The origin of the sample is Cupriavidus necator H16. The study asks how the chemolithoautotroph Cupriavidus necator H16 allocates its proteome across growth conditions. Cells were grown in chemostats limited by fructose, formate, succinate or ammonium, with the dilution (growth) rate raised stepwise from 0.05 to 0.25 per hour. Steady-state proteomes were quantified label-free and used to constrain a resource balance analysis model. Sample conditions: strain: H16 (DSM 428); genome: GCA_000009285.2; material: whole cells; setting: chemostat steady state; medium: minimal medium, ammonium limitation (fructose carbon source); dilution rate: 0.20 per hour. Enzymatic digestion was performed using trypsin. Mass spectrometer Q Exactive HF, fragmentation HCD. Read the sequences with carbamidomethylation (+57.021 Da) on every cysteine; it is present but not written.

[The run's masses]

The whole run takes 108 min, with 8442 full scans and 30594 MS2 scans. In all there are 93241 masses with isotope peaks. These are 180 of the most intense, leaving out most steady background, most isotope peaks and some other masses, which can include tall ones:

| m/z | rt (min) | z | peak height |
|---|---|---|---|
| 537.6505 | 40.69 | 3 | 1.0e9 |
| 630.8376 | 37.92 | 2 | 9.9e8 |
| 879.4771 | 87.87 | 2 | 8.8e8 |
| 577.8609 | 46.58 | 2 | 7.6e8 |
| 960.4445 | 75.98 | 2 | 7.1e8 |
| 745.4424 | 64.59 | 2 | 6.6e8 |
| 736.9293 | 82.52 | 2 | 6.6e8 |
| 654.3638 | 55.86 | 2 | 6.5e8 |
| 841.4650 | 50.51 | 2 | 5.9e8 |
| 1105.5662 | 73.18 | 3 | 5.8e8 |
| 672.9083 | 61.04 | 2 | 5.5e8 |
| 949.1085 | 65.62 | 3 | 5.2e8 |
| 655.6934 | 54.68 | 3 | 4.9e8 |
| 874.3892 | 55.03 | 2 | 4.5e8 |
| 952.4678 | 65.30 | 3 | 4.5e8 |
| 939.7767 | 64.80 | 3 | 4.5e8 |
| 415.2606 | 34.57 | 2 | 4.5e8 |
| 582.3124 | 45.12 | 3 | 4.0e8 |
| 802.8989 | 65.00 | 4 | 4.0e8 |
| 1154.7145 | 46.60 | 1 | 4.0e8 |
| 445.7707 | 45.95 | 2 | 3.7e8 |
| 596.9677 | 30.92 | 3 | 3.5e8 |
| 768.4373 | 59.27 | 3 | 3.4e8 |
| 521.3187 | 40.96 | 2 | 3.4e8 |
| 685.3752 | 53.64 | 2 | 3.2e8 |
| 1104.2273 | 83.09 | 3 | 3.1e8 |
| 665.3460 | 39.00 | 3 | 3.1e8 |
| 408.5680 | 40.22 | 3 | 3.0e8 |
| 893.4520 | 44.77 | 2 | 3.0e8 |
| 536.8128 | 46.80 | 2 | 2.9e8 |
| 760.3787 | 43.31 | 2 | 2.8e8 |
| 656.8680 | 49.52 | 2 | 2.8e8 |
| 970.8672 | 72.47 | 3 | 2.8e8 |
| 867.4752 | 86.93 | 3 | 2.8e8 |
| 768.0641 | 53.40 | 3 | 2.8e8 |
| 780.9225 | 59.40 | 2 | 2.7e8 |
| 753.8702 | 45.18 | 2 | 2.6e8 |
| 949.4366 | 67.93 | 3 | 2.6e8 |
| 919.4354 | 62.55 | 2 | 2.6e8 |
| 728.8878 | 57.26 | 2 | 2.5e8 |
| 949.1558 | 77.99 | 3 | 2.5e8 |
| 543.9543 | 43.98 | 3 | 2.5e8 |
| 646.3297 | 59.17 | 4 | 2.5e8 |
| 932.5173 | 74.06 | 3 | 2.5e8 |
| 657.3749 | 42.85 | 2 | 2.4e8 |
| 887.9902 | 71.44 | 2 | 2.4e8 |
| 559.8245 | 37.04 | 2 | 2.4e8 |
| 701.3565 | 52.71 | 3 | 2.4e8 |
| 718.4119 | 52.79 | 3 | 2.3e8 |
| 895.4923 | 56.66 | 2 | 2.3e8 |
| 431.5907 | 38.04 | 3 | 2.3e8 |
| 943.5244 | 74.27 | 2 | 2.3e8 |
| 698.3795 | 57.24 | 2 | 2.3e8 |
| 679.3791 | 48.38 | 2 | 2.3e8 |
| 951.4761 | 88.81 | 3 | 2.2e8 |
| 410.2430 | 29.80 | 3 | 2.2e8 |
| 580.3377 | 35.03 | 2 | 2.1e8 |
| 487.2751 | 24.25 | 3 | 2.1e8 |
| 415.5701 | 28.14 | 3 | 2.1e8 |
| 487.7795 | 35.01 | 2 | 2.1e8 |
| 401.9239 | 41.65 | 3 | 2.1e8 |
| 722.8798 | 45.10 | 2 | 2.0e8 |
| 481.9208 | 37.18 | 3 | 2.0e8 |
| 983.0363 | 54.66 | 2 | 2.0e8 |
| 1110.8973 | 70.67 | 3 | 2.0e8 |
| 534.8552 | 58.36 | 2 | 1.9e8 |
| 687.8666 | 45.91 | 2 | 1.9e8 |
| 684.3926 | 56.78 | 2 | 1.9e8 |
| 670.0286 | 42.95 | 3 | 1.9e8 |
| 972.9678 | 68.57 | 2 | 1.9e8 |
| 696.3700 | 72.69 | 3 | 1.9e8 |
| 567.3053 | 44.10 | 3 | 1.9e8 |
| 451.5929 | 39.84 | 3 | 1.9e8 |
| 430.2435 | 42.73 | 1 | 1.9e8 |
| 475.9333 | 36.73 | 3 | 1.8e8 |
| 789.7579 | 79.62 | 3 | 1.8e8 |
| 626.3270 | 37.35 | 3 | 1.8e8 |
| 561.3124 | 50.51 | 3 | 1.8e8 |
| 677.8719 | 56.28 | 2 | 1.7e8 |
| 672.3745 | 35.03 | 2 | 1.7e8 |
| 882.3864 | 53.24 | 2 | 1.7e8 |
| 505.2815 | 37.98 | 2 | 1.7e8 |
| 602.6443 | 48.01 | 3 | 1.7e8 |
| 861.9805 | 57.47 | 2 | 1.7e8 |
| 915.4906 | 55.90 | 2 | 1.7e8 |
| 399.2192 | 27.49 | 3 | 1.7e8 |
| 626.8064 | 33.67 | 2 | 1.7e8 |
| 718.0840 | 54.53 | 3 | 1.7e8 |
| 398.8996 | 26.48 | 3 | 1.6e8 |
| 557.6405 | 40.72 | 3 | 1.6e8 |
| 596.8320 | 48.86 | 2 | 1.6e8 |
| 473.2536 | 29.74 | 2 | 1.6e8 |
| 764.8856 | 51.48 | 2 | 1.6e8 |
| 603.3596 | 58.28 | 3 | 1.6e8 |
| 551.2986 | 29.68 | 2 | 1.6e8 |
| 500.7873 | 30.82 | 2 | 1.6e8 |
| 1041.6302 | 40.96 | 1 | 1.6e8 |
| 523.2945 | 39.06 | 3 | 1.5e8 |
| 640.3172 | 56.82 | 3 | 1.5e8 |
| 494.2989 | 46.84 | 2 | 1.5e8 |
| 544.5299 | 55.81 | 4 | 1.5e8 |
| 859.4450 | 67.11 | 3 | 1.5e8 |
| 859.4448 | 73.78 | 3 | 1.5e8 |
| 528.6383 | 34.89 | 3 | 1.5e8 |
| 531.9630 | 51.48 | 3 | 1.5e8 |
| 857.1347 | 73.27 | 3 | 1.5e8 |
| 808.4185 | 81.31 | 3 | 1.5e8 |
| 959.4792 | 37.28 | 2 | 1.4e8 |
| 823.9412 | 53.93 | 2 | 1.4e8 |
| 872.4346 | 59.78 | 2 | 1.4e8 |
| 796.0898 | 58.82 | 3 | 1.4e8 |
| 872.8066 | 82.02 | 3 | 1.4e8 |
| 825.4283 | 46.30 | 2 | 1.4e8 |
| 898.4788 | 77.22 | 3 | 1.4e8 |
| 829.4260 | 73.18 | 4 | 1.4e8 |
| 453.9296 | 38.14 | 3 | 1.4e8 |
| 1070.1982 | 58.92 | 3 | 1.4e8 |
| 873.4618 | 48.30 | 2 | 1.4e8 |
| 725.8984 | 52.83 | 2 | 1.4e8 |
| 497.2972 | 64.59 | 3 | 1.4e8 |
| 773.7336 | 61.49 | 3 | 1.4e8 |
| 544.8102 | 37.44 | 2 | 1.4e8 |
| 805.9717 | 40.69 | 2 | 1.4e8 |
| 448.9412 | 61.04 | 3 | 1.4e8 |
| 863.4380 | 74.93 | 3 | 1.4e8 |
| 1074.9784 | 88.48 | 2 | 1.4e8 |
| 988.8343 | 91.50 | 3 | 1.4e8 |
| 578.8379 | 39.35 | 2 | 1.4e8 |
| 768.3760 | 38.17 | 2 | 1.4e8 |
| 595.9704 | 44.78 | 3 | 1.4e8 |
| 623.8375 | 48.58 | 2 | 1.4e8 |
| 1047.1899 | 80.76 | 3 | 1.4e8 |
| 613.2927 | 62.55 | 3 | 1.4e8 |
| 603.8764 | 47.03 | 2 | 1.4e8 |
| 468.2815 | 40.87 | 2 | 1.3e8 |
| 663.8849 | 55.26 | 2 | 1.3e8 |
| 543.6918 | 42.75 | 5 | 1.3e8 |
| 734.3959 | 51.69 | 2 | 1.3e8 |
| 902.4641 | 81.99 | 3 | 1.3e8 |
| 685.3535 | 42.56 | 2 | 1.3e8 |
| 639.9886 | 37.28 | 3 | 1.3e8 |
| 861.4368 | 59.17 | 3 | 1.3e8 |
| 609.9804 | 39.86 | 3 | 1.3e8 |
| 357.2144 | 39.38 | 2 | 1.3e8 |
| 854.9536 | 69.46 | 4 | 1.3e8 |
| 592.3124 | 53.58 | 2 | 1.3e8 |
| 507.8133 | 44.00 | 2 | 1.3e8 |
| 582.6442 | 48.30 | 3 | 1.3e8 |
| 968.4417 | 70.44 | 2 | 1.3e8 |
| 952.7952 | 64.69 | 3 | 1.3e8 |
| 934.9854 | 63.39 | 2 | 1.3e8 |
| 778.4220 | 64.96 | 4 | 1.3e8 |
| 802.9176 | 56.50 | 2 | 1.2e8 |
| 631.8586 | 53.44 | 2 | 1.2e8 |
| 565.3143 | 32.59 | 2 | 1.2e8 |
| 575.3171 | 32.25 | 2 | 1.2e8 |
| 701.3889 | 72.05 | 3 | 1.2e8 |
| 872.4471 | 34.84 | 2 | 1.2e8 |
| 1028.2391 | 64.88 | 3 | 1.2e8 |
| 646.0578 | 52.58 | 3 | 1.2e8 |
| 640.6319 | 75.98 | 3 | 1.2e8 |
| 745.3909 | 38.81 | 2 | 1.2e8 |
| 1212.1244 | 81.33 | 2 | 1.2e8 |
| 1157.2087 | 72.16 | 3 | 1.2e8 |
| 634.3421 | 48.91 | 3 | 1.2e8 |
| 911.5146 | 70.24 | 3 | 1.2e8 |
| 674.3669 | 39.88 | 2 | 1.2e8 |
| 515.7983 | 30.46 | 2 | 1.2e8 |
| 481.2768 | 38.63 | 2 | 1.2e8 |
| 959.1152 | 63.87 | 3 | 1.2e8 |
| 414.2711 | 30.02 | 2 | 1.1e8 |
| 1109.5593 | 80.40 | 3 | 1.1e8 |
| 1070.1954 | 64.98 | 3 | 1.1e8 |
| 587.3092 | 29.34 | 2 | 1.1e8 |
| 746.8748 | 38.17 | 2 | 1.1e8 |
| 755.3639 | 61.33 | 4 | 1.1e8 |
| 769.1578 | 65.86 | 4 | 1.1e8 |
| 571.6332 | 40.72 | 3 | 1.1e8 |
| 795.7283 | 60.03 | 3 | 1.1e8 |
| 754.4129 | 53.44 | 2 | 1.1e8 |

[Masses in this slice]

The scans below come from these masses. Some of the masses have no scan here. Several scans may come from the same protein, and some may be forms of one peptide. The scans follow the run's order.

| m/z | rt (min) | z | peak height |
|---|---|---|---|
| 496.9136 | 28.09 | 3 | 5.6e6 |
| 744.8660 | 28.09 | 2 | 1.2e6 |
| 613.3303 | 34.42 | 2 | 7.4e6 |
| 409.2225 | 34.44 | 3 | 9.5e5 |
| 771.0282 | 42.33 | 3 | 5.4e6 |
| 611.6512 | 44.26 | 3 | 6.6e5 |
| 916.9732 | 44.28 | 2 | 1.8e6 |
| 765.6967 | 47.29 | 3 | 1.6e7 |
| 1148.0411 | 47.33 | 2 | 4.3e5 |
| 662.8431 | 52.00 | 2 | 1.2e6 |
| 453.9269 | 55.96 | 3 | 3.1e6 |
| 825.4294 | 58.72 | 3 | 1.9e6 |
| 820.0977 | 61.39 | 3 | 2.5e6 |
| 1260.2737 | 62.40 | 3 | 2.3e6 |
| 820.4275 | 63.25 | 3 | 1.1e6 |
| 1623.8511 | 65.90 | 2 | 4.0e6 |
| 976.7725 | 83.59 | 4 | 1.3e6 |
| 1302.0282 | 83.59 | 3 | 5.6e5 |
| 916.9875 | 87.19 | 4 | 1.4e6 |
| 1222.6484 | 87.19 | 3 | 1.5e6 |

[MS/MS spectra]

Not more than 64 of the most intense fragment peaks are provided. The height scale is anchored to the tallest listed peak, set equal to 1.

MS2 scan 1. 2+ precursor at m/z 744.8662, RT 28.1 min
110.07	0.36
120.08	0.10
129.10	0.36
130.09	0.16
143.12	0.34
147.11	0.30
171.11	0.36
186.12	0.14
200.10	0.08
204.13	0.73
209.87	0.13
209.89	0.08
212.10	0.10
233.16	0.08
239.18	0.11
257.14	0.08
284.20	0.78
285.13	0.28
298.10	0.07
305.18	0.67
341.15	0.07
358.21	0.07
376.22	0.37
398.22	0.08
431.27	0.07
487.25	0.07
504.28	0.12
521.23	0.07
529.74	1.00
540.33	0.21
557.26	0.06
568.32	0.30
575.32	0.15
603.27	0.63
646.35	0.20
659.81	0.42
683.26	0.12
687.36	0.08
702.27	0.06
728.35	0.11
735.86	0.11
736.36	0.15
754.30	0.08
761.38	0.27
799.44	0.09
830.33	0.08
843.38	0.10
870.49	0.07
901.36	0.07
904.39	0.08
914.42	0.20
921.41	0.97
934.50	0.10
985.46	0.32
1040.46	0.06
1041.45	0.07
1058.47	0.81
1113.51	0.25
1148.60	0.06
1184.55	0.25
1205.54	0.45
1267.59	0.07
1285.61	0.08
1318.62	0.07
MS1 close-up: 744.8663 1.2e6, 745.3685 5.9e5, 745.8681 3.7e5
Putative peptide: GIIFHCDAAQATGK
Conf.: very strong
Next best: nothing close
Protein: Cysteine desulfurase IscS (iscS, Q0KCH2)
Peaks accounted for: y10 2+ at 529.74; y9 at 921.41; y10 at 1058.47; b3 at 284.20; y2 at 204.13; y3 at 305.18; y11 2+ at 603.27; y11 at 1205.54; y12 2+ at 659.81; y4 at 376.22; y1-H2O at 129.10; imm(H) at 110.07; b2 at 171.11; a2 at 143.12; b9 at 985.46; y1 at 147.11; b5 at 568.32; FH internal at 285.13; y8 at 761.38; b10 at 1113.51; b11 at 1184.55; a5 at 540.33; b8 at 914.42; y7 at 646.35; y1-NH3 at 130.09; p-H2O 2+ 13C at 736.36; y6 at 575.32; y2-H2O at 186.12; y5 at 504.28; b6 at 728.35; p-H2O 2+ at 735.86; b7 at 843.38; imm(F) at 120.08; b12 at 1285.61; FH-CO internal at 257.14; y9-NH3 at 904.39; AQ internal at 200.10; IFH internal at 398.22; y12 at 1318.62; y10-NH3 at 1041.45; HC internal at 298.10; b12-H2O at 1267.59; y4-H2O at 358.21; b4 at 431.27; y5-NH3 at 487.25; b10 2+ at 557.26; y10-H2O at 1040.46

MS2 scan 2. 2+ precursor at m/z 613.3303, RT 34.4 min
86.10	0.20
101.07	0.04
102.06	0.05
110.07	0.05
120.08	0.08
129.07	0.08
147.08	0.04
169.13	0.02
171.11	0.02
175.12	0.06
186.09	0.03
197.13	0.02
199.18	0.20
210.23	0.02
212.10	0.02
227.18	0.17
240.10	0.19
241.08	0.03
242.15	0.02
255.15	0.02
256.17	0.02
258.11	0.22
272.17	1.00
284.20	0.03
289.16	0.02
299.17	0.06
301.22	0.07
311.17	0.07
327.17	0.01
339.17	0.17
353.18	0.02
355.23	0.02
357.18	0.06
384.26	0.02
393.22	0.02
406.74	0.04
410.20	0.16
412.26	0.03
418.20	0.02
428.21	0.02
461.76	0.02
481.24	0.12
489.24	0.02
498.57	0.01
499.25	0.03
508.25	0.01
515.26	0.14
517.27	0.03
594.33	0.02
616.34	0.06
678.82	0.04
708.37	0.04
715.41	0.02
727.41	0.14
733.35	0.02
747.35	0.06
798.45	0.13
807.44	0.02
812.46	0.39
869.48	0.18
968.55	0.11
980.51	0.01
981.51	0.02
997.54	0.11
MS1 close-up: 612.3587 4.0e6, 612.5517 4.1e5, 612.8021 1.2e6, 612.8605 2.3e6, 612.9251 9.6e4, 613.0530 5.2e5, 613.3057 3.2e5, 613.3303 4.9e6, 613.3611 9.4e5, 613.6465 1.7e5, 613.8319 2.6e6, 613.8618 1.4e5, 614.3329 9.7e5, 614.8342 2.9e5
Putative peptide: EQVAALVGADPR
Conf.: very strong
Next best: nothing close
Protein: Cysteine desulfurase IscS (iscS, Q0KCH2)
Peaks accounted for: y2 at 272.17; b2 at 258.11; imm(L/I) at 86.10; b2-H2O at 240.10; y9 at 869.48; b3-H2O at 339.17; b4-H2O at 410.20; y7 at 727.41; y5 at 515.26; y8 at 798.45; b5-H2O at 481.24; y10 at 968.55; GA internal at 129.07; b3 at 357.18; QVA internal at 299.17; y1 at 175.12; a1 at 102.06; imm(Q) at 101.07; b2-NH3 at 241.08; b5 at 499.25; ALV internal at 284.20; VAA internal at 242.15; y2-NH3 at 255.15; VA internal at 171.11; b4 at 428.21; b6-H2O at 594.33; VAAL internal at 355.23; AAL internal at 256.17
Likely also present: APRPGEQDGREYHFVTVDAFR [z=4] - y3 at 393.22; y4 at 508.25; y6 at 708.37; y7 at 807.44

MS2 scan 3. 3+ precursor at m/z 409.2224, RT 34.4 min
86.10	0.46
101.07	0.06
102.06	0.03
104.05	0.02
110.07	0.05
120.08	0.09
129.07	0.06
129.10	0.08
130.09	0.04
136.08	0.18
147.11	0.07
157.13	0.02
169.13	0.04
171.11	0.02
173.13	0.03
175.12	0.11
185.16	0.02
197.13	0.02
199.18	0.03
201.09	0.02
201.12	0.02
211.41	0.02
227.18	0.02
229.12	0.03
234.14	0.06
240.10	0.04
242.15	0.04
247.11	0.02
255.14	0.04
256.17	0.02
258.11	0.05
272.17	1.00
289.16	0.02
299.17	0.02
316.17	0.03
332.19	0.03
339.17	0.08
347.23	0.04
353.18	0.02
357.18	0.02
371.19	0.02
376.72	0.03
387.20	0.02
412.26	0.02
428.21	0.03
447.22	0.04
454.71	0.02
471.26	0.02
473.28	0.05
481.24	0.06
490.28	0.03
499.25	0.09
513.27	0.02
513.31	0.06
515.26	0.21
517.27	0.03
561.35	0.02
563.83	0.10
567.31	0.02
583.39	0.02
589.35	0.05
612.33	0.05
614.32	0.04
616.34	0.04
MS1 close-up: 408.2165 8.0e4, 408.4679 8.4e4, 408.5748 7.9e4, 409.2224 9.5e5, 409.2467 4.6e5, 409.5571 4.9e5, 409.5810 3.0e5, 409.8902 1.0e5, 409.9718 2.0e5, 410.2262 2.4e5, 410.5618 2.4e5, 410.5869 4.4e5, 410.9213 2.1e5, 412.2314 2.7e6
The same neutral mass as scan 2, in a different charge state and at about the same time. The peaks in common include that scan's b2, b3, b4, b5, y1, y2 and y5.
Putative peptide: EQVAALVGADPR
Conf.: very strong
Next best: nothing close
Protein: Cysteine desulfurase IscS (iscS, Q0KCH2)
Peaks accounted for: y2 at 272.17; imm(L/I) at 86.10; y5 at 515.26; y1 at 175.12; b5 at 499.25; b3-H2O at 339.17; b5-H2O at 481.24; GA internal at 129.07; imm(Q) at 101.07; b6 at 612.33; b2 at 258.11; y2-NH3 at 255.14; y6 at 614.32; b2-H2O at 240.10; VAA internal at 242.15; b4 at 428.21; a1 at 102.06; b3 at 357.18; VA internal at 171.11; QVA internal at 299.17; AAL internal at 256.17; a5 at 471.26; y3 at 387.20

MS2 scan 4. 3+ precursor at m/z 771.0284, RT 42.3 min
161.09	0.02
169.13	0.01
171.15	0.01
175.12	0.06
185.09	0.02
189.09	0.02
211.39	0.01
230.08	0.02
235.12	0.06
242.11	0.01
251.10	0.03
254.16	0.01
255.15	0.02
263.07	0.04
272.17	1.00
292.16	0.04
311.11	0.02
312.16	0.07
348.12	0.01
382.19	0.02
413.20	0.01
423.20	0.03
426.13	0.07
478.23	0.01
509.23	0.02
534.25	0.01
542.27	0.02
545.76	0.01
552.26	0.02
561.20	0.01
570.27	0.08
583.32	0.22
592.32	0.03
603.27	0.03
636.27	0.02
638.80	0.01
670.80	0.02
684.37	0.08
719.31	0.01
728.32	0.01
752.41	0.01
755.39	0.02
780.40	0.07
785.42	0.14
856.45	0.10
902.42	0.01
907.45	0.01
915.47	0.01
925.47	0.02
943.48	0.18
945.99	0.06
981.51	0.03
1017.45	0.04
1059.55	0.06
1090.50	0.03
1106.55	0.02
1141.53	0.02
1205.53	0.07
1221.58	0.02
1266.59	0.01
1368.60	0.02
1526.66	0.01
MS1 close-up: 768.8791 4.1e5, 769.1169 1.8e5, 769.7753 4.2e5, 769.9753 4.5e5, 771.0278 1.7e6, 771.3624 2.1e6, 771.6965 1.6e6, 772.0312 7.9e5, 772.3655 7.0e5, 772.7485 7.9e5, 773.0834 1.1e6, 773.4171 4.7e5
Putative peptide: STPHFPIYM[Oxidation]DYSATTPVDPR
Conf.: very strong
Next best: nothing close
Protein: Cysteine desulfurase IscS (iscS, Q0KCH2)
Peaks accounted for: y2 at 272.17; y5 at 583.32; y7 at 785.42; y8 at 856.45; y6 at 684.37; b5 at 570.27; b10 at 1205.53; b7 at 780.40; PVD internal at 312.16; YM[Oxidation]D internal at 426.13; y1 at 175.12; PH internal at 235.12; M[Oxidation]D internal at 263.07; y5 2+ at 292.16; YS internal at 251.10; b4 at 423.20; b10 2+ at 603.27; PHFPI internal at 592.32; b9 at 1090.50; b2 at 189.09; a5 at 542.27; y2-NH3 at 255.15; PHF internal at 382.19; b11 at 1368.60; a2 at 161.09; YM[Oxidation] internal at 311.11; y11 at 1221.58; b5-H2O at 552.26; y10 at 1106.55; PIYM[Oxidation]D internal at 636.27; b10-CH4SO at 1141.53; PHFPIY internal at 755.39; TPVD internal at 413.20; b12 2+ at 728.32; b12-H2O 2+ at 719.31; b9 2+ at 545.76; y2-H2O at 254.16; b13 at 1526.66; a7 at 752.41

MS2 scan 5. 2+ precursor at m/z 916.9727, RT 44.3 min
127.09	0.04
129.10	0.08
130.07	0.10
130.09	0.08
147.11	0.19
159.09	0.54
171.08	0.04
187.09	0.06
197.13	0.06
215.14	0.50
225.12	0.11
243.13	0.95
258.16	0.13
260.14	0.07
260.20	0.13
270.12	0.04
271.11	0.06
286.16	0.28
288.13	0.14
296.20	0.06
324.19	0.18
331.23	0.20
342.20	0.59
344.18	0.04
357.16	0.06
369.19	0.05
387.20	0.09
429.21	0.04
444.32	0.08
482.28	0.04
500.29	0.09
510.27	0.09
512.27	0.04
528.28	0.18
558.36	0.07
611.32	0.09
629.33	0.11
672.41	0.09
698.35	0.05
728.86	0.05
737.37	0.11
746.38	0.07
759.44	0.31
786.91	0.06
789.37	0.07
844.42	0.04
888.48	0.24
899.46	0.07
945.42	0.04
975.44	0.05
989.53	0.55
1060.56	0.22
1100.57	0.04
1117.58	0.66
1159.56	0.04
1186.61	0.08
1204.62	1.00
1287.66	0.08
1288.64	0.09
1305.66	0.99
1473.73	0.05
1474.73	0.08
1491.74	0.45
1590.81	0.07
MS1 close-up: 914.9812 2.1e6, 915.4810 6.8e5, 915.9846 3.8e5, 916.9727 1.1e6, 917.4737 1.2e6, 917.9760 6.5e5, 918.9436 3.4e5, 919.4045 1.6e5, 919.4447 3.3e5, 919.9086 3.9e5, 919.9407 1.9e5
Putative peptide: EIVWTSGATESNNLAIK
Conf.: very strong
Next best: nothing close
Protein: Cysteine desulfurase IscS (iscS, Q0KCH2)
Peaks accounted for: y12 at 1204.62; y13 at 1305.66; b2 at 243.13; y11 at 1117.58; b3 at 342.20; y9 at 989.53; imm(W) at 159.09; a2 at 215.14; y14 at 1491.74; y7 at 759.44; VW internal at 286.16; y8 at 888.48; y10 at 1060.56; y3 at 331.23; y1 at 147.11; b3-H2O at 324.19; b4 at 528.28; WT internal at 288.13; VW-CO internal at 258.16; y2 at 260.20; b5 at 629.33; b2-H2O at 225.12; y14-H2O 2+ at 737.37; a4 at 500.29; y6 at 672.41; y13-NH3 at 1288.64; b4-H2O at 510.27; VWT internal at 387.20; b5-H2O at 611.32; y4 at 444.32; y1-NH3 at 130.09; y14-NH3 at 1474.73; y1-H2O at 129.10; y12-H2O at 1186.61; y13-H2O at 1287.66; WT-CO internal at 260.14; y14 2+ at 746.38; y15 at 1590.81; y5 at 558.36; y15-H2O 2+ at 786.91; y14-H2O at 1473.73; b6-H2O at 698.35; VWT-H2O internal at 369.19; WT-H2O internal at 270.12; b8 at 844.42; y11-NH3 at 1100.57; SNNL internal at 429.21

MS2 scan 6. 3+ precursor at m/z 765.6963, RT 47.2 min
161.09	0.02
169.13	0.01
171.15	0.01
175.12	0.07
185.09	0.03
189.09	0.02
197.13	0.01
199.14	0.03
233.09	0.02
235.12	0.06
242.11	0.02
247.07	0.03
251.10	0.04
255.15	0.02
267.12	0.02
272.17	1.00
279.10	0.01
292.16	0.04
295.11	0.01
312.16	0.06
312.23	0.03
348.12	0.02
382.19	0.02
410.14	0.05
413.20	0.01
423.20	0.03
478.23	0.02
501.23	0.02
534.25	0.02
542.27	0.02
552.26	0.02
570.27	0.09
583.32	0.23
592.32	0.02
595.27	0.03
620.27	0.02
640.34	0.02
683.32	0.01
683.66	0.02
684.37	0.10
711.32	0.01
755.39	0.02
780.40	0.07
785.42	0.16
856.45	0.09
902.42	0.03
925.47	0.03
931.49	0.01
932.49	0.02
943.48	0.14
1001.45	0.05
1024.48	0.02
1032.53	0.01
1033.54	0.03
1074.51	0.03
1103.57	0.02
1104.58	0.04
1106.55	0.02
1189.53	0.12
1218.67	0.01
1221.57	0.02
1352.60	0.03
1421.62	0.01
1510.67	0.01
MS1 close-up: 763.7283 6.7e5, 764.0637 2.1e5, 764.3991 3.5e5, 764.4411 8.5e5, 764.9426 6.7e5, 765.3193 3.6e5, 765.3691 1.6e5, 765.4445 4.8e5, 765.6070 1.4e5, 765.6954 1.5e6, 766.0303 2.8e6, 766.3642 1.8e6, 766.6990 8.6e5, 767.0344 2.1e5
Compared with scan 4, the neutral mass is about 16.00 Da lighter. Shared peaks include that scan's y2, y5, y5 2+, y6, y7, y8, y10 and y11. Shifted by that mass, divided by the ion's charge: that scan's b9 to 1074.51, b10 to 1189.53, b10 2+ to 595.27, b11 to 1352.60, b13 to 1510.67.
Putative peptide: STPHFPIYMDYSATTPVDPR
Conf.: very strong
Next best: nothing close
Protein: Cysteine desulfurase IscS (iscS, Q0KCH2)
Peaks accounted for: y2 at 272.17; y5 at 583.32; y7 at 785.42; b10 at 1189.53; y6 at 684.37; y8 at 856.45; b5 at 570.27; b7 at 780.40; y1 at 175.12; PH internal at 235.12; PVD internal at 312.16; YMD internal at 410.14; YS internal at 251.10; y5 2+ at 292.16; b11 at 1352.60; b9 at 1074.51; b10 2+ at 595.27; MD internal at 247.07; b4 at 423.20; a5 at 542.27; y2-NH3 at 255.15; PHFPI internal at 592.32; PHF internal at 382.19; b5-H2O at 552.26; y10 at 1106.55; YM-CO internal at 267.12; PIYMD internal at 620.27; b2 at 189.09; PHFPIY internal at 755.39; y11 at 1221.57; YS-H2O internal at 233.09; a2 at 161.09; b13 at 1510.67; b12-H2O at 1421.62; TPVD internal at 413.20; PV-CO internal at 169.13; DY internal at 279.10; b12-H2O 2+ at 711.32; YM internal at 295.11; PV internal at 197.13

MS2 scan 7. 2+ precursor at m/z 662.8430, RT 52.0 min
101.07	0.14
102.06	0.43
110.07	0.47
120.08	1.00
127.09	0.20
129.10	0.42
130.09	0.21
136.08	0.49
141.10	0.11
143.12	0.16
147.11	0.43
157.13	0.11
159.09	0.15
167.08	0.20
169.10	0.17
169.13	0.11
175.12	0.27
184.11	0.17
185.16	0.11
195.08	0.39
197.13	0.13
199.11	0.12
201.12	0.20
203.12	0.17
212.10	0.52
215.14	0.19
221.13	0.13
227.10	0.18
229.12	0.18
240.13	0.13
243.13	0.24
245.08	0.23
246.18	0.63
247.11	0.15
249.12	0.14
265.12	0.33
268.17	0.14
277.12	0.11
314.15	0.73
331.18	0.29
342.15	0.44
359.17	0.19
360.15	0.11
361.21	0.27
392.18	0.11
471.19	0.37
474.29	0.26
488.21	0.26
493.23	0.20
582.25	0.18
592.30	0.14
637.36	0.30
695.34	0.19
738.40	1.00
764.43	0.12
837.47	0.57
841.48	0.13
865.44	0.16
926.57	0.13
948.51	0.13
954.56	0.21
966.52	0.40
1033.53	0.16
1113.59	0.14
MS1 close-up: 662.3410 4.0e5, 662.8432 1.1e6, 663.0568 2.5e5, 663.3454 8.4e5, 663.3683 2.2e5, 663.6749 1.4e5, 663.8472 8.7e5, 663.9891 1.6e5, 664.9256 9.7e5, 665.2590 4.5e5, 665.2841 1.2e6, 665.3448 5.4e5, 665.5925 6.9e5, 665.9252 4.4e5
Putative peptide: [Delta:H(2)C(2)]-QGFEVTYLDVK
Conf.: moderate
Next best: nothing close
Protein: Cysteine desulfurase IscS (iscS, Q0KCH2), if the peptide is right
Peaks accounted for: y6 at 738.40; imm(F) at 120.08; y2 at 246.18; y7 at 837.47; b2 at 212.10; imm(Y) at 136.08; b3-NH3 at 342.15; y1 at 147.11; imm(E) at 102.06; y1-H2O at 129.10; y8 at 966.52; b2-NH3 at 195.08; b4-NH3 at 471.19; TY internal at 265.12; y5 at 637.36; a3 at 331.18; y3 at 361.21; y4 at 474.29; b4 at 488.21; y1-NH3 at 130.09; EVTY internal at 493.23; a1 at 127.09; VT internal at 201.12; b3 at 359.17; EV internal at 229.12; a2 at 184.11; TY-H2O internal at 247.11; imm(Q) at 101.07; FE-CO internal at 249.12; y9 at 1113.59; y8-H2O at 948.51; FE internal at 277.12; YLD internal at 392.18

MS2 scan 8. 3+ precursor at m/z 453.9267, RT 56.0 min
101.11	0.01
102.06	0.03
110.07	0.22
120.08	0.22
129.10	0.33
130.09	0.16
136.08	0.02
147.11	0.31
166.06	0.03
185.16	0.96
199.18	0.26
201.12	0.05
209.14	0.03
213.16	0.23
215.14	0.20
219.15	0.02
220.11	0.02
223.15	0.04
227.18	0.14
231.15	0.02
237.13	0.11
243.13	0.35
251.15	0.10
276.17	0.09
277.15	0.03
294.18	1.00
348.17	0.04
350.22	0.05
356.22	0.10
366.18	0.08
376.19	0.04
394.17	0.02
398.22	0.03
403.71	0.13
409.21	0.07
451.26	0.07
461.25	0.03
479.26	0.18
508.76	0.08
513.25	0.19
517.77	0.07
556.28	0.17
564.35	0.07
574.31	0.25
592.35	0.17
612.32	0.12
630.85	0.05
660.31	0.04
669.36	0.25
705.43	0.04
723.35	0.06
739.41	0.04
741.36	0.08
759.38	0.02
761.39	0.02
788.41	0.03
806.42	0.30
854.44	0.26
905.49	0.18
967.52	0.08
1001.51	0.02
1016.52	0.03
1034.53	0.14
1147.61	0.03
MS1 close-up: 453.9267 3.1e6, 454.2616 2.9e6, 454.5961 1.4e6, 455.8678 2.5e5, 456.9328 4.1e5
Putative peptide: VLLEVHLFDFK
Conf.: very strong
Next best: nothing close
Protein: Bifunctional riboflavin kinase/FMN adenylyltransferase (H16_A3045, Q0K7A1)
Peaks accounted for: y2 at 294.18; a2 at 185.16; LE internal at 243.13; y1-H2O at 129.10; y1 at 147.11; y6 at 806.42; LL-CO internal at 199.18; y9 2+ at 574.31; y5 at 669.36; b2 at 213.16; imm(H) at 110.07; imm(F) at 120.08; LE-CO internal at 215.14; HLFD internal at 513.25; LEVH internal at 479.26; y7 at 905.49; y4 at 556.28; y1-NH3 at 130.09; LL internal at 227.18; y8 at 1034.53; y6 2+ at 403.71; VH internal at 237.13; LLE internal at 356.22; HL internal at 251.15; y2-H2O at 276.17; y8-H2O 2+ at 508.76; EVH internal at 366.18; y3 at 409.21; y8 2+ at 517.77; y10 2+ at 630.85; VHL internal at 350.22; LFD internal at 376.19; EVH-H2O internal at 348.17; HL-CO internal at 223.15; HLF internal at 398.22; y8-H2O at 1016.52; imm(E) at 102.06; VH-CO internal at 209.14; y2-NH3 at 277.15; y6-H2O at 788.41; y9 at 1147.61; imm(K) at 101.11

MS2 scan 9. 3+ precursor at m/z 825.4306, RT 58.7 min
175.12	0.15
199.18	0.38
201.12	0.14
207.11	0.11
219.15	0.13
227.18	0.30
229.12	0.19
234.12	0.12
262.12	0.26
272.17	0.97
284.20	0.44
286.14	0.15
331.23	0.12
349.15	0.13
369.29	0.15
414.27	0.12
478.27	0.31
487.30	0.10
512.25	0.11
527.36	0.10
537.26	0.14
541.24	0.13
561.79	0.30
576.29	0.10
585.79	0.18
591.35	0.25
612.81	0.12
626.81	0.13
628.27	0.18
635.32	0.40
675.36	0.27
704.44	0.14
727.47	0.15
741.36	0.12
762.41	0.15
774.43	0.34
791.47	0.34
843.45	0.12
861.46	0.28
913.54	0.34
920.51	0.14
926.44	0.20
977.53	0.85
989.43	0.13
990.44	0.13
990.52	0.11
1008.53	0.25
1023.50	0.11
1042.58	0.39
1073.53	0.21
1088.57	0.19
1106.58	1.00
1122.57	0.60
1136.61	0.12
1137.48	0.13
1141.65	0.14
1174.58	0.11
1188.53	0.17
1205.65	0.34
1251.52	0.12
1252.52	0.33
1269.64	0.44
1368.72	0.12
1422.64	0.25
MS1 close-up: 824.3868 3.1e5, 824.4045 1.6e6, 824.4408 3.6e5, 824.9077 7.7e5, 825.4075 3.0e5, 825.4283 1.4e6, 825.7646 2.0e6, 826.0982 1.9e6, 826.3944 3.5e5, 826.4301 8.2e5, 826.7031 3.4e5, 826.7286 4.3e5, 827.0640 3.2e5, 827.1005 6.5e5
Putative peptide: VPHNLNVSFNFVEGESLIM[Oxidation]AIK
Conf.: very strong
Next best: nothing close
Protein: Cysteine desulfurase IscS (iscS, Q0KCH2)
Peaks accounted for: y10 at 1106.58; y9 at 977.53; b10 at 1122.57; b11 at 1269.64; b11 2+ at 635.32; y10-CH4SO at 1042.58; y9-CH4SO at 913.54; b7 at 774.43; y7 at 791.47; y11 at 1205.65; y4 at 478.27; b10 2+ at 561.79; b8 at 861.46; b6 at 675.36; FN internal at 262.12; b9 at 1008.53; y5 at 591.35; y10-H2O at 1088.57; VE internal at 229.12; VEG internal at 286.14; y7-CH4SO at 727.47; y11-CH4SO at 1141.65; y6 at 704.44; y8 at 920.51; SL internal at 201.12; b11-NH3 2+ at 626.81; SFN internal at 349.15; FN-CO internal at 234.12; y3 at 331.23; b12 at 1368.72; y4-CH4SO at 414.27; b8-H2O at 843.45; b9-H2O at 990.52; PHNLN internal at 576.29; y5-CH4SO at 527.36
Likely also present: LLGIDFTM[Oxidation]LSGEAGHA [z=2] - b2 at 227.18; b3 at 284.20; y6 at 541.24; y7 at 628.27; y8 at 741.36; y10 at 989.43

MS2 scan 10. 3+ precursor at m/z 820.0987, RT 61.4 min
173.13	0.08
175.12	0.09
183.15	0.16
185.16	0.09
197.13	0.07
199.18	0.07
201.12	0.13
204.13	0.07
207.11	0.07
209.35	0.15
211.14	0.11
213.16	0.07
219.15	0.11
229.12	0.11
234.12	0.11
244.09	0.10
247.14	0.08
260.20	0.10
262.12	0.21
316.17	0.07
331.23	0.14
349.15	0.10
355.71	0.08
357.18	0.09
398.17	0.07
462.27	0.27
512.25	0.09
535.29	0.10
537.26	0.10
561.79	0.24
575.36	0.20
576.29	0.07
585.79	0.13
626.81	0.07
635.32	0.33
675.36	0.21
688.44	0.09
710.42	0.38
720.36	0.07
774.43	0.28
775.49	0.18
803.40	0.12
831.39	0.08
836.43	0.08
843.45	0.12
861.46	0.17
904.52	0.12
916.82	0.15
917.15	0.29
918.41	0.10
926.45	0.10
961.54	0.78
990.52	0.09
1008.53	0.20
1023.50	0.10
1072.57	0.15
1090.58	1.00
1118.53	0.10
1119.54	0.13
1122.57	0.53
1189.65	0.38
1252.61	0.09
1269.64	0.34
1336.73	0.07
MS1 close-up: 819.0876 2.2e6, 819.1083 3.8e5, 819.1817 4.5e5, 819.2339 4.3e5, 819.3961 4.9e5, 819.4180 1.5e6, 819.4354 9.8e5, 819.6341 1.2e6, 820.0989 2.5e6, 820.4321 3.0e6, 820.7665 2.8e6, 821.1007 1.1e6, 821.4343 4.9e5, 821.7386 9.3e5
Against scan 9, this peptide measures about 16.00 Da lighter. Recurring here: that scan's b7, b8, b9, b10, b10 2+, b11, b11 2+ and y3. Moved by the same mass: that scan's y4 to 462.27, y5 to 575.36, y6 to 688.44, y8 to 904.52, y9 to 961.54.
Putative peptide: VPHNLNVSFNFVEGESLIMAIK
Conf.: very strong
Next best: nothing close
Protein: Cysteine desulfurase IscS (iscS, Q0KCH2)
Peaks accounted for: y10 at 1090.58; y9 at 961.54; b10 at 1122.57; y11 at 1189.65; b11 at 1269.64; b11 2+ at 635.32; b7 at 774.43; y4 at 462.27; b10 2+ at 561.79; b6 at 675.36; FN internal at 262.12; y5 at 575.36; b9 at 1008.53; b8 at 861.46; y10-H2O at 1072.57; y3 at 331.23; SL internal at 201.12; b8-H2O at 843.45; y8 at 904.52; FN-CO internal at 234.12; VE internal at 229.12; FV-CO internal at 219.15; y2 at 260.20; SFN internal at 349.15; b9-H2O at 990.52; b11-NH3 at 1252.61; y6 at 688.44; SL-CO internal at 173.13; FV internal at 247.14; PHNLN internal at 576.29; y12 at 1336.73; IMA internal at 316.17; b11-NH3 2+ at 626.81; b2 at 197.13

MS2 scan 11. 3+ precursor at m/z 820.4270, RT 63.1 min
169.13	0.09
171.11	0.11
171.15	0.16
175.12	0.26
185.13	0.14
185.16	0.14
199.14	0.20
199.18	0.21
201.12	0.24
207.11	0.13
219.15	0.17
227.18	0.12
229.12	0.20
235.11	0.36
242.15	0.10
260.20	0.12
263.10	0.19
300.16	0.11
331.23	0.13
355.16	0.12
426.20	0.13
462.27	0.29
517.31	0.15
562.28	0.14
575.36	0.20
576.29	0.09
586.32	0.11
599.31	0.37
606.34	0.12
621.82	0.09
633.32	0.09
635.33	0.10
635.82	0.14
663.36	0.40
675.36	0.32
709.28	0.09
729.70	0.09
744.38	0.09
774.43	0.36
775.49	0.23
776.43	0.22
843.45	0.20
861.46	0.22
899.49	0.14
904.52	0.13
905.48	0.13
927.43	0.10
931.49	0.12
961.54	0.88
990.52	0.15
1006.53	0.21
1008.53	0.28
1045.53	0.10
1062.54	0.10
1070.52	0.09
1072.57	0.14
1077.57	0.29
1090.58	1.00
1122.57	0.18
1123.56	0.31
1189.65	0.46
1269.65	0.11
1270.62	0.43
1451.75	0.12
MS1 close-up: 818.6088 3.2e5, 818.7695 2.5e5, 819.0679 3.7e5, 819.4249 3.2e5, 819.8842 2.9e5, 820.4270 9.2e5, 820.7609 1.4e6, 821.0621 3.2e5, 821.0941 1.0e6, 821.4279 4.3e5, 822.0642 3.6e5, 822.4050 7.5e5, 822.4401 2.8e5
Against scan 10, this peptide measures about 0.98 Da heavier. Shared peaks include that scan's y2, y3, y4, y5, y8, y9, y10 and y11. Shifted by that mass, divided by the ion's charge: scan 10's b10 to 1123.56, b10 2+ to 562.28, b11 to 1270.62, b11 2+ to 635.82.
Putative peptide: VPHNLNVSFN[Deamidated]FVEGESLIMAIK
Conf.: very strong
Next best: nothing close
Protein: Cysteine desulfurase IscS (iscS, Q0KCH2)
Peaks accounted for: y10 at 1090.58; y9 at 961.54; y11 at 1189.65; b11 at 1270.62; b7 at 774.43; SF internal at 235.11; b6 at 675.36; b10 at 1123.56; y4 at 462.27; b9 at 1008.53; SL internal at 201.12; b8 at 861.46; y18 2+ at 1006.53; LI-CO internal at 199.18; b8-H2O at 843.45; y5 at 575.36; VE internal at 229.12; FN[Deamidated] internal at 263.10; b9-H2O at 990.52; y10-H2O at 1072.57; AI internal at 185.13; b11 2+ at 635.82; b10 2+ at 562.28; y8 at 904.52; y3 at 331.23; SF-CO internal at 207.11; LI internal at 227.18; y13 at 1451.75; y2 at 260.20; y11-H2O 2+ at 586.32; PHNLN internal at 576.29; a2 at 169.13

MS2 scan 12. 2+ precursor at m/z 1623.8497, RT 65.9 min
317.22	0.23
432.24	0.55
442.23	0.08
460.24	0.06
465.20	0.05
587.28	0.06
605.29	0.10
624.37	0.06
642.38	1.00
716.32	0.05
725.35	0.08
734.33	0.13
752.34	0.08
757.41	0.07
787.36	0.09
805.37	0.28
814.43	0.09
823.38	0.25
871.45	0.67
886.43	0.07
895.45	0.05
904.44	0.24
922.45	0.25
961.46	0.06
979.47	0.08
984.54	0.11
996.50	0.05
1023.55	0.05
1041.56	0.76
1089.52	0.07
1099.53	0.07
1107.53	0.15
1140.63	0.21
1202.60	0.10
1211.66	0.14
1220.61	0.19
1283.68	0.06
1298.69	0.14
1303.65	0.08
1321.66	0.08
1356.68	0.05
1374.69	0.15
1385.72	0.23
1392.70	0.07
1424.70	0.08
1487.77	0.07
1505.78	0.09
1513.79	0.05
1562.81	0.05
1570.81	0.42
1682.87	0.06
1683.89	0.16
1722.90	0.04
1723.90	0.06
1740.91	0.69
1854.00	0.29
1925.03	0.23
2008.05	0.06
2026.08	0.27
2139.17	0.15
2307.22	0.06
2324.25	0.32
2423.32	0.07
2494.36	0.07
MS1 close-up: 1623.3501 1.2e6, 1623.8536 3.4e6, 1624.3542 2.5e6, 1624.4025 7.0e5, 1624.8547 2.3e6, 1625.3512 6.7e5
Putative peptide: unassigned

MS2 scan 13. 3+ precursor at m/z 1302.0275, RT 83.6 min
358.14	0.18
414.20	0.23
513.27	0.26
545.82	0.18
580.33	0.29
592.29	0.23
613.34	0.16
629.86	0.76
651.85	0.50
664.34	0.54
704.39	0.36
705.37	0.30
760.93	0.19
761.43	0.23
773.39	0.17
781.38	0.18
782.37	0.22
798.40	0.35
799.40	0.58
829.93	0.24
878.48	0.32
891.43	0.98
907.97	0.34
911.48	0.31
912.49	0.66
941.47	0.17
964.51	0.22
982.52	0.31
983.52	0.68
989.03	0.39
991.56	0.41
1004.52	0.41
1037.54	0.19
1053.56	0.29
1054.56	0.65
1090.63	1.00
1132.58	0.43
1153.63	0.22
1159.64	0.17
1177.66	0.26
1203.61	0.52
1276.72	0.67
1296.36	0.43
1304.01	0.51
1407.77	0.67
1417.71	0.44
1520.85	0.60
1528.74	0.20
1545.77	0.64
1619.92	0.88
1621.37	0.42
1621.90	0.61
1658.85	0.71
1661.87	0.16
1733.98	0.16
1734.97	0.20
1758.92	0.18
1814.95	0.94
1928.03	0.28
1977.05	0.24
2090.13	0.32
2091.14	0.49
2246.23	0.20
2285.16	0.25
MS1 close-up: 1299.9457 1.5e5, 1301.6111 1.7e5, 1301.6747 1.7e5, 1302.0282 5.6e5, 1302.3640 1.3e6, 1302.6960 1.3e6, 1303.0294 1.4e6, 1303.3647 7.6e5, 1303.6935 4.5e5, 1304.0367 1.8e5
Putative peptide: [Gln->pyro-Glu]-QALRPDTILVSVMLVNNEIGVIQDVAQIGEICREK
Conf.: very strong
Next best: nothing close
Protein: Cysteine desulfurase IscS (iscS, Q0KCH2)
Peaks accounted for: b10 at 1090.63; y7 at 891.43; y16 at 1814.95; b15 at 1619.92; b12-H2O 2+ at 629.86; y14 at 1658.85; b12 at 1276.72; b13 at 1407.77; y13 at 1545.77; b14 at 1520.85; b6 at 664.34; y10 at 1203.61; y11 2+ at 651.85; b19 13C at 2091.14; y12 at 1417.71; p-NH3 3+ at 1296.36; y9 at 1132.58; y8 at 1004.52; b9 at 991.56; b18 2+ at 989.03; b13 2+ at 704.39; y16 2+ at 907.97; b8 at 878.48; b19 at 2090.13; y5 at 705.37; b11-H2O 2+ at 580.33; y17 at 1928.03; b11 at 1177.66; y20 at 2285.16; y14 2+ at 829.93; b18 at 1977.05; b14 2+ 13C at 761.43; y4 at 592.29; NEIG internal at 414.20; y17 2+ at 964.51; b21 at 2246.23; b16 13C at 1734.97; y13-NH3 at 1528.74; b14 2+ at 760.93; NNE internal at 358.14; b10 2+ at 545.82; b11-H2O at 1159.64; y13 2+ at 773.39; b16 at 1733.98

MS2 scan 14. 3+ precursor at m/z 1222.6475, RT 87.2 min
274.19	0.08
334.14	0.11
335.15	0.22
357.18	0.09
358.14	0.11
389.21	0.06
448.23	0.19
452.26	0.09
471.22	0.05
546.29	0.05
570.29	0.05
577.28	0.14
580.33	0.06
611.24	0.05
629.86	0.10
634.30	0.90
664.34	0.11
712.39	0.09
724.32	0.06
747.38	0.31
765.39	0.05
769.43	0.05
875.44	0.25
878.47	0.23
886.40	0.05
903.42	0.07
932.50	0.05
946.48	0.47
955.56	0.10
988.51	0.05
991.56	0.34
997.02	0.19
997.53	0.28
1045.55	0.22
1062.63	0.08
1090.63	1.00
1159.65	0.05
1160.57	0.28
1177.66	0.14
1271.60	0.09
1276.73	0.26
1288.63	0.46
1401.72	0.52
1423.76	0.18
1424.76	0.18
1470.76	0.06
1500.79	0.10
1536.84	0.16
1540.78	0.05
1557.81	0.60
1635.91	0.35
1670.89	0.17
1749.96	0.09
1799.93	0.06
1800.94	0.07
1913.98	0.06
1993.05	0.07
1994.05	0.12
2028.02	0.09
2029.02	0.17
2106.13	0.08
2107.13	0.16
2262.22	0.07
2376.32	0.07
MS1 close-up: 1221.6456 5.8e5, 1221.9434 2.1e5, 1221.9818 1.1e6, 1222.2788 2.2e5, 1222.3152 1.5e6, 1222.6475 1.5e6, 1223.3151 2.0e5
Putative peptide: QALR[Deamidated]PDTILVSVMLVN[Deamidated]NEIGVIQDVAQIGEICR
Conf.: moderate
Next best: QALR[Deamidated]PDTILVSVMLVNN[Deamidated]EIGVIQDVAQIGEICR [very weak]
Protein: Cysteine desulfurase IscS (iscS, Q0KCH2)
Fragments explained for the leading candidate: b10-H2O at 1090.63; y5 at 634.30; y14 at 1557.81; y12 at 1401.72; y8 at 946.48; y11 at 1288.63; b9-H2O at 991.56; y6 at 747.38; y10 at 1160.57; b12-H2O at 1276.73; y7 at 875.44; b8-H2O at 878.47; y9 at 1045.55; y2 at 335.15; y3 at 448.23; y18 at 2029.02; y15 at 1670.89; y4 at 577.28; b11-H2O at 1177.66; b6-H2O at 664.34; y13 at 1500.79; b4-H2O at 452.26; NEI internal at 357.18; y11-NH3 at 1271.60; y16 13C at 1800.94; y17 at 1913.98; y16 at 1799.93; b7-H2O at 765.39; y14-NH3 at 1540.78; R[Deamidated]PDT internal at 471.22

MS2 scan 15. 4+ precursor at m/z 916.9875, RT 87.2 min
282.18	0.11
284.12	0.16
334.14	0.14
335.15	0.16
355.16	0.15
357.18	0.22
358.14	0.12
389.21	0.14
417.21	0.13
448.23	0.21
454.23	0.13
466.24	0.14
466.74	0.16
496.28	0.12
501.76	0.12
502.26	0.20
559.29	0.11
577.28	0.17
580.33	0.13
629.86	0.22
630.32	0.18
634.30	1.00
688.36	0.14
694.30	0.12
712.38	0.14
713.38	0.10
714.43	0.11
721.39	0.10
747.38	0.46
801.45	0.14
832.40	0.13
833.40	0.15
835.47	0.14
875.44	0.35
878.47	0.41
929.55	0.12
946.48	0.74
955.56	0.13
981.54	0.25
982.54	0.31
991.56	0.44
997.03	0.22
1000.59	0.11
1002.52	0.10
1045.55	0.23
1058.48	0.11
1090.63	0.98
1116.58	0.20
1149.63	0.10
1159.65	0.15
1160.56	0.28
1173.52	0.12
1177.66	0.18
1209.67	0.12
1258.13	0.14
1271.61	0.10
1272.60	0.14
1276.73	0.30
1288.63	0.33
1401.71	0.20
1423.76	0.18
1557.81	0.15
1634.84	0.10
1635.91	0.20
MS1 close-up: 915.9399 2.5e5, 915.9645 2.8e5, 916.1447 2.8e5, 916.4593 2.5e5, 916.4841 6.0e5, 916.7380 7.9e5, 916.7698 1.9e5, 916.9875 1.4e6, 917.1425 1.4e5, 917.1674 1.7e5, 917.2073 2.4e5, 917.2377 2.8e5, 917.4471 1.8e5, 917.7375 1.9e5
Putative peptide: Q[Deamidated]ALRPDTILVSVMLVNNEIGVIQDVAQIGEICR
Conf.: weak
Next best: QALRPDTILVSVMLVN[Deamidated]NEIGVIQDVAQIGEICR [very weak]; QALRPDTILVSVMLVNN[Deamidated]EIGVIQDVAQIGEICR [very weak]
Protein: Cysteine desulfurase IscS (iscS, Q0KCH2)
Fragments explained for the leading candidate: y5 at 634.30; b10-H2O at 1090.63; y8 at 946.48; y6 at 747.38; b9-H2O at 991.56; b8-H2O at 878.47; y7 at 875.44; y11 at 1288.63; b12-H2O at 1276.73; y10 at 1160.56; y9 at 1045.55; NEI internal at 357.18; y3 at 448.23; y12 at 1401.71; b11-H2O at 1177.66; y4 at 577.28; y2 at 335.15; y14 at 1557.81; b9-H2O 2+ at 496.28; NNE internal at 358.14; y11-NH3 at 1271.61

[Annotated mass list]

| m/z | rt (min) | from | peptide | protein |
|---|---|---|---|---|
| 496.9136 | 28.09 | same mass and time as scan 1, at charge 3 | GIIFHCDAAQATGK | iscS |
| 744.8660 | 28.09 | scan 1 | GIIFHCDAAQATGK | iscS |
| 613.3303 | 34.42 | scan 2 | EQVAALVGADPR | iscS |
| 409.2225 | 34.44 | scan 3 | EQVAALVGADPR | iscS |
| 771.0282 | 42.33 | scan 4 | STPHFPIYM[Oxidation]DYSATTPVDPR | iscS |
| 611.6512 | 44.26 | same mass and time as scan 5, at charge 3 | EIVWTSGATESNNLAIK | iscS |
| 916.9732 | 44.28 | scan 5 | EIVWTSGATESNNLAIK | iscS |
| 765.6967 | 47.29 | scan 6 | STPHFPIYMDYSATTPVDPR | iscS |
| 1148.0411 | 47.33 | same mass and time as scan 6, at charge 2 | STPHFPIYMDYSATTPVDPR | iscS |
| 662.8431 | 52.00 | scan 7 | [Delta:H(2)C(2)]-QGFEVTYLDVK (uncertain) | iscS, if the peptide is right |
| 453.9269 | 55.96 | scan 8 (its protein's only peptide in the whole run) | VLLEVHLFDFK | Bifunctional riboflavin kinase/FMN adenylyltransferase (Q0K7A1) (rests on one peptide) |
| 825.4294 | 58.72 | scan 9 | VPHNLNVSFNFVEGESLIM[Oxidation]AIK | iscS |
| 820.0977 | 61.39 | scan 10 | VPHNLNVSFNFVEGESLIMAIK | iscS |
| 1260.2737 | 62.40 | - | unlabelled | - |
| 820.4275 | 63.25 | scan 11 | VPHNLNVSFN[Deamidated]FVEGESLIMAIK | iscS |
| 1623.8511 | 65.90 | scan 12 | unlabelled | - |
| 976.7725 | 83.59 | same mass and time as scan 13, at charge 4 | [Gln->pyro-Glu]-QALRPDTILVSVMLVNNEIGVIQDVAQIGEICREK | iscS |
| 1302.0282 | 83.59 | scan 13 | [Gln->pyro-Glu]-QALRPDTILVSVMLVNNEIGVIQDVAQIGEICREK | iscS |
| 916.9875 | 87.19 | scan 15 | Q[Deamidated]ALRPDTILVSVMLVNNEIGVIQDVAQIGEICR (uncertain) | iscS |
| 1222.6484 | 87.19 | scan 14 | QALR[Deamidated]PDTILVSVMLVN[Deamidated]NEIGVIQDVAQIGEICR (site uncertain) | iscS |

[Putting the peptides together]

- Scans 1, 2, 3, 4, 5, 6, 9, 10, 11, 13, 14 and 15: 7 peptides of Cysteine desulfurase IscS (iscS, Q0KCH2). These scans cover residues 2-21, 57-85, 140-188 and 298-319 of its 405 residues. Scan 7 may belong here too.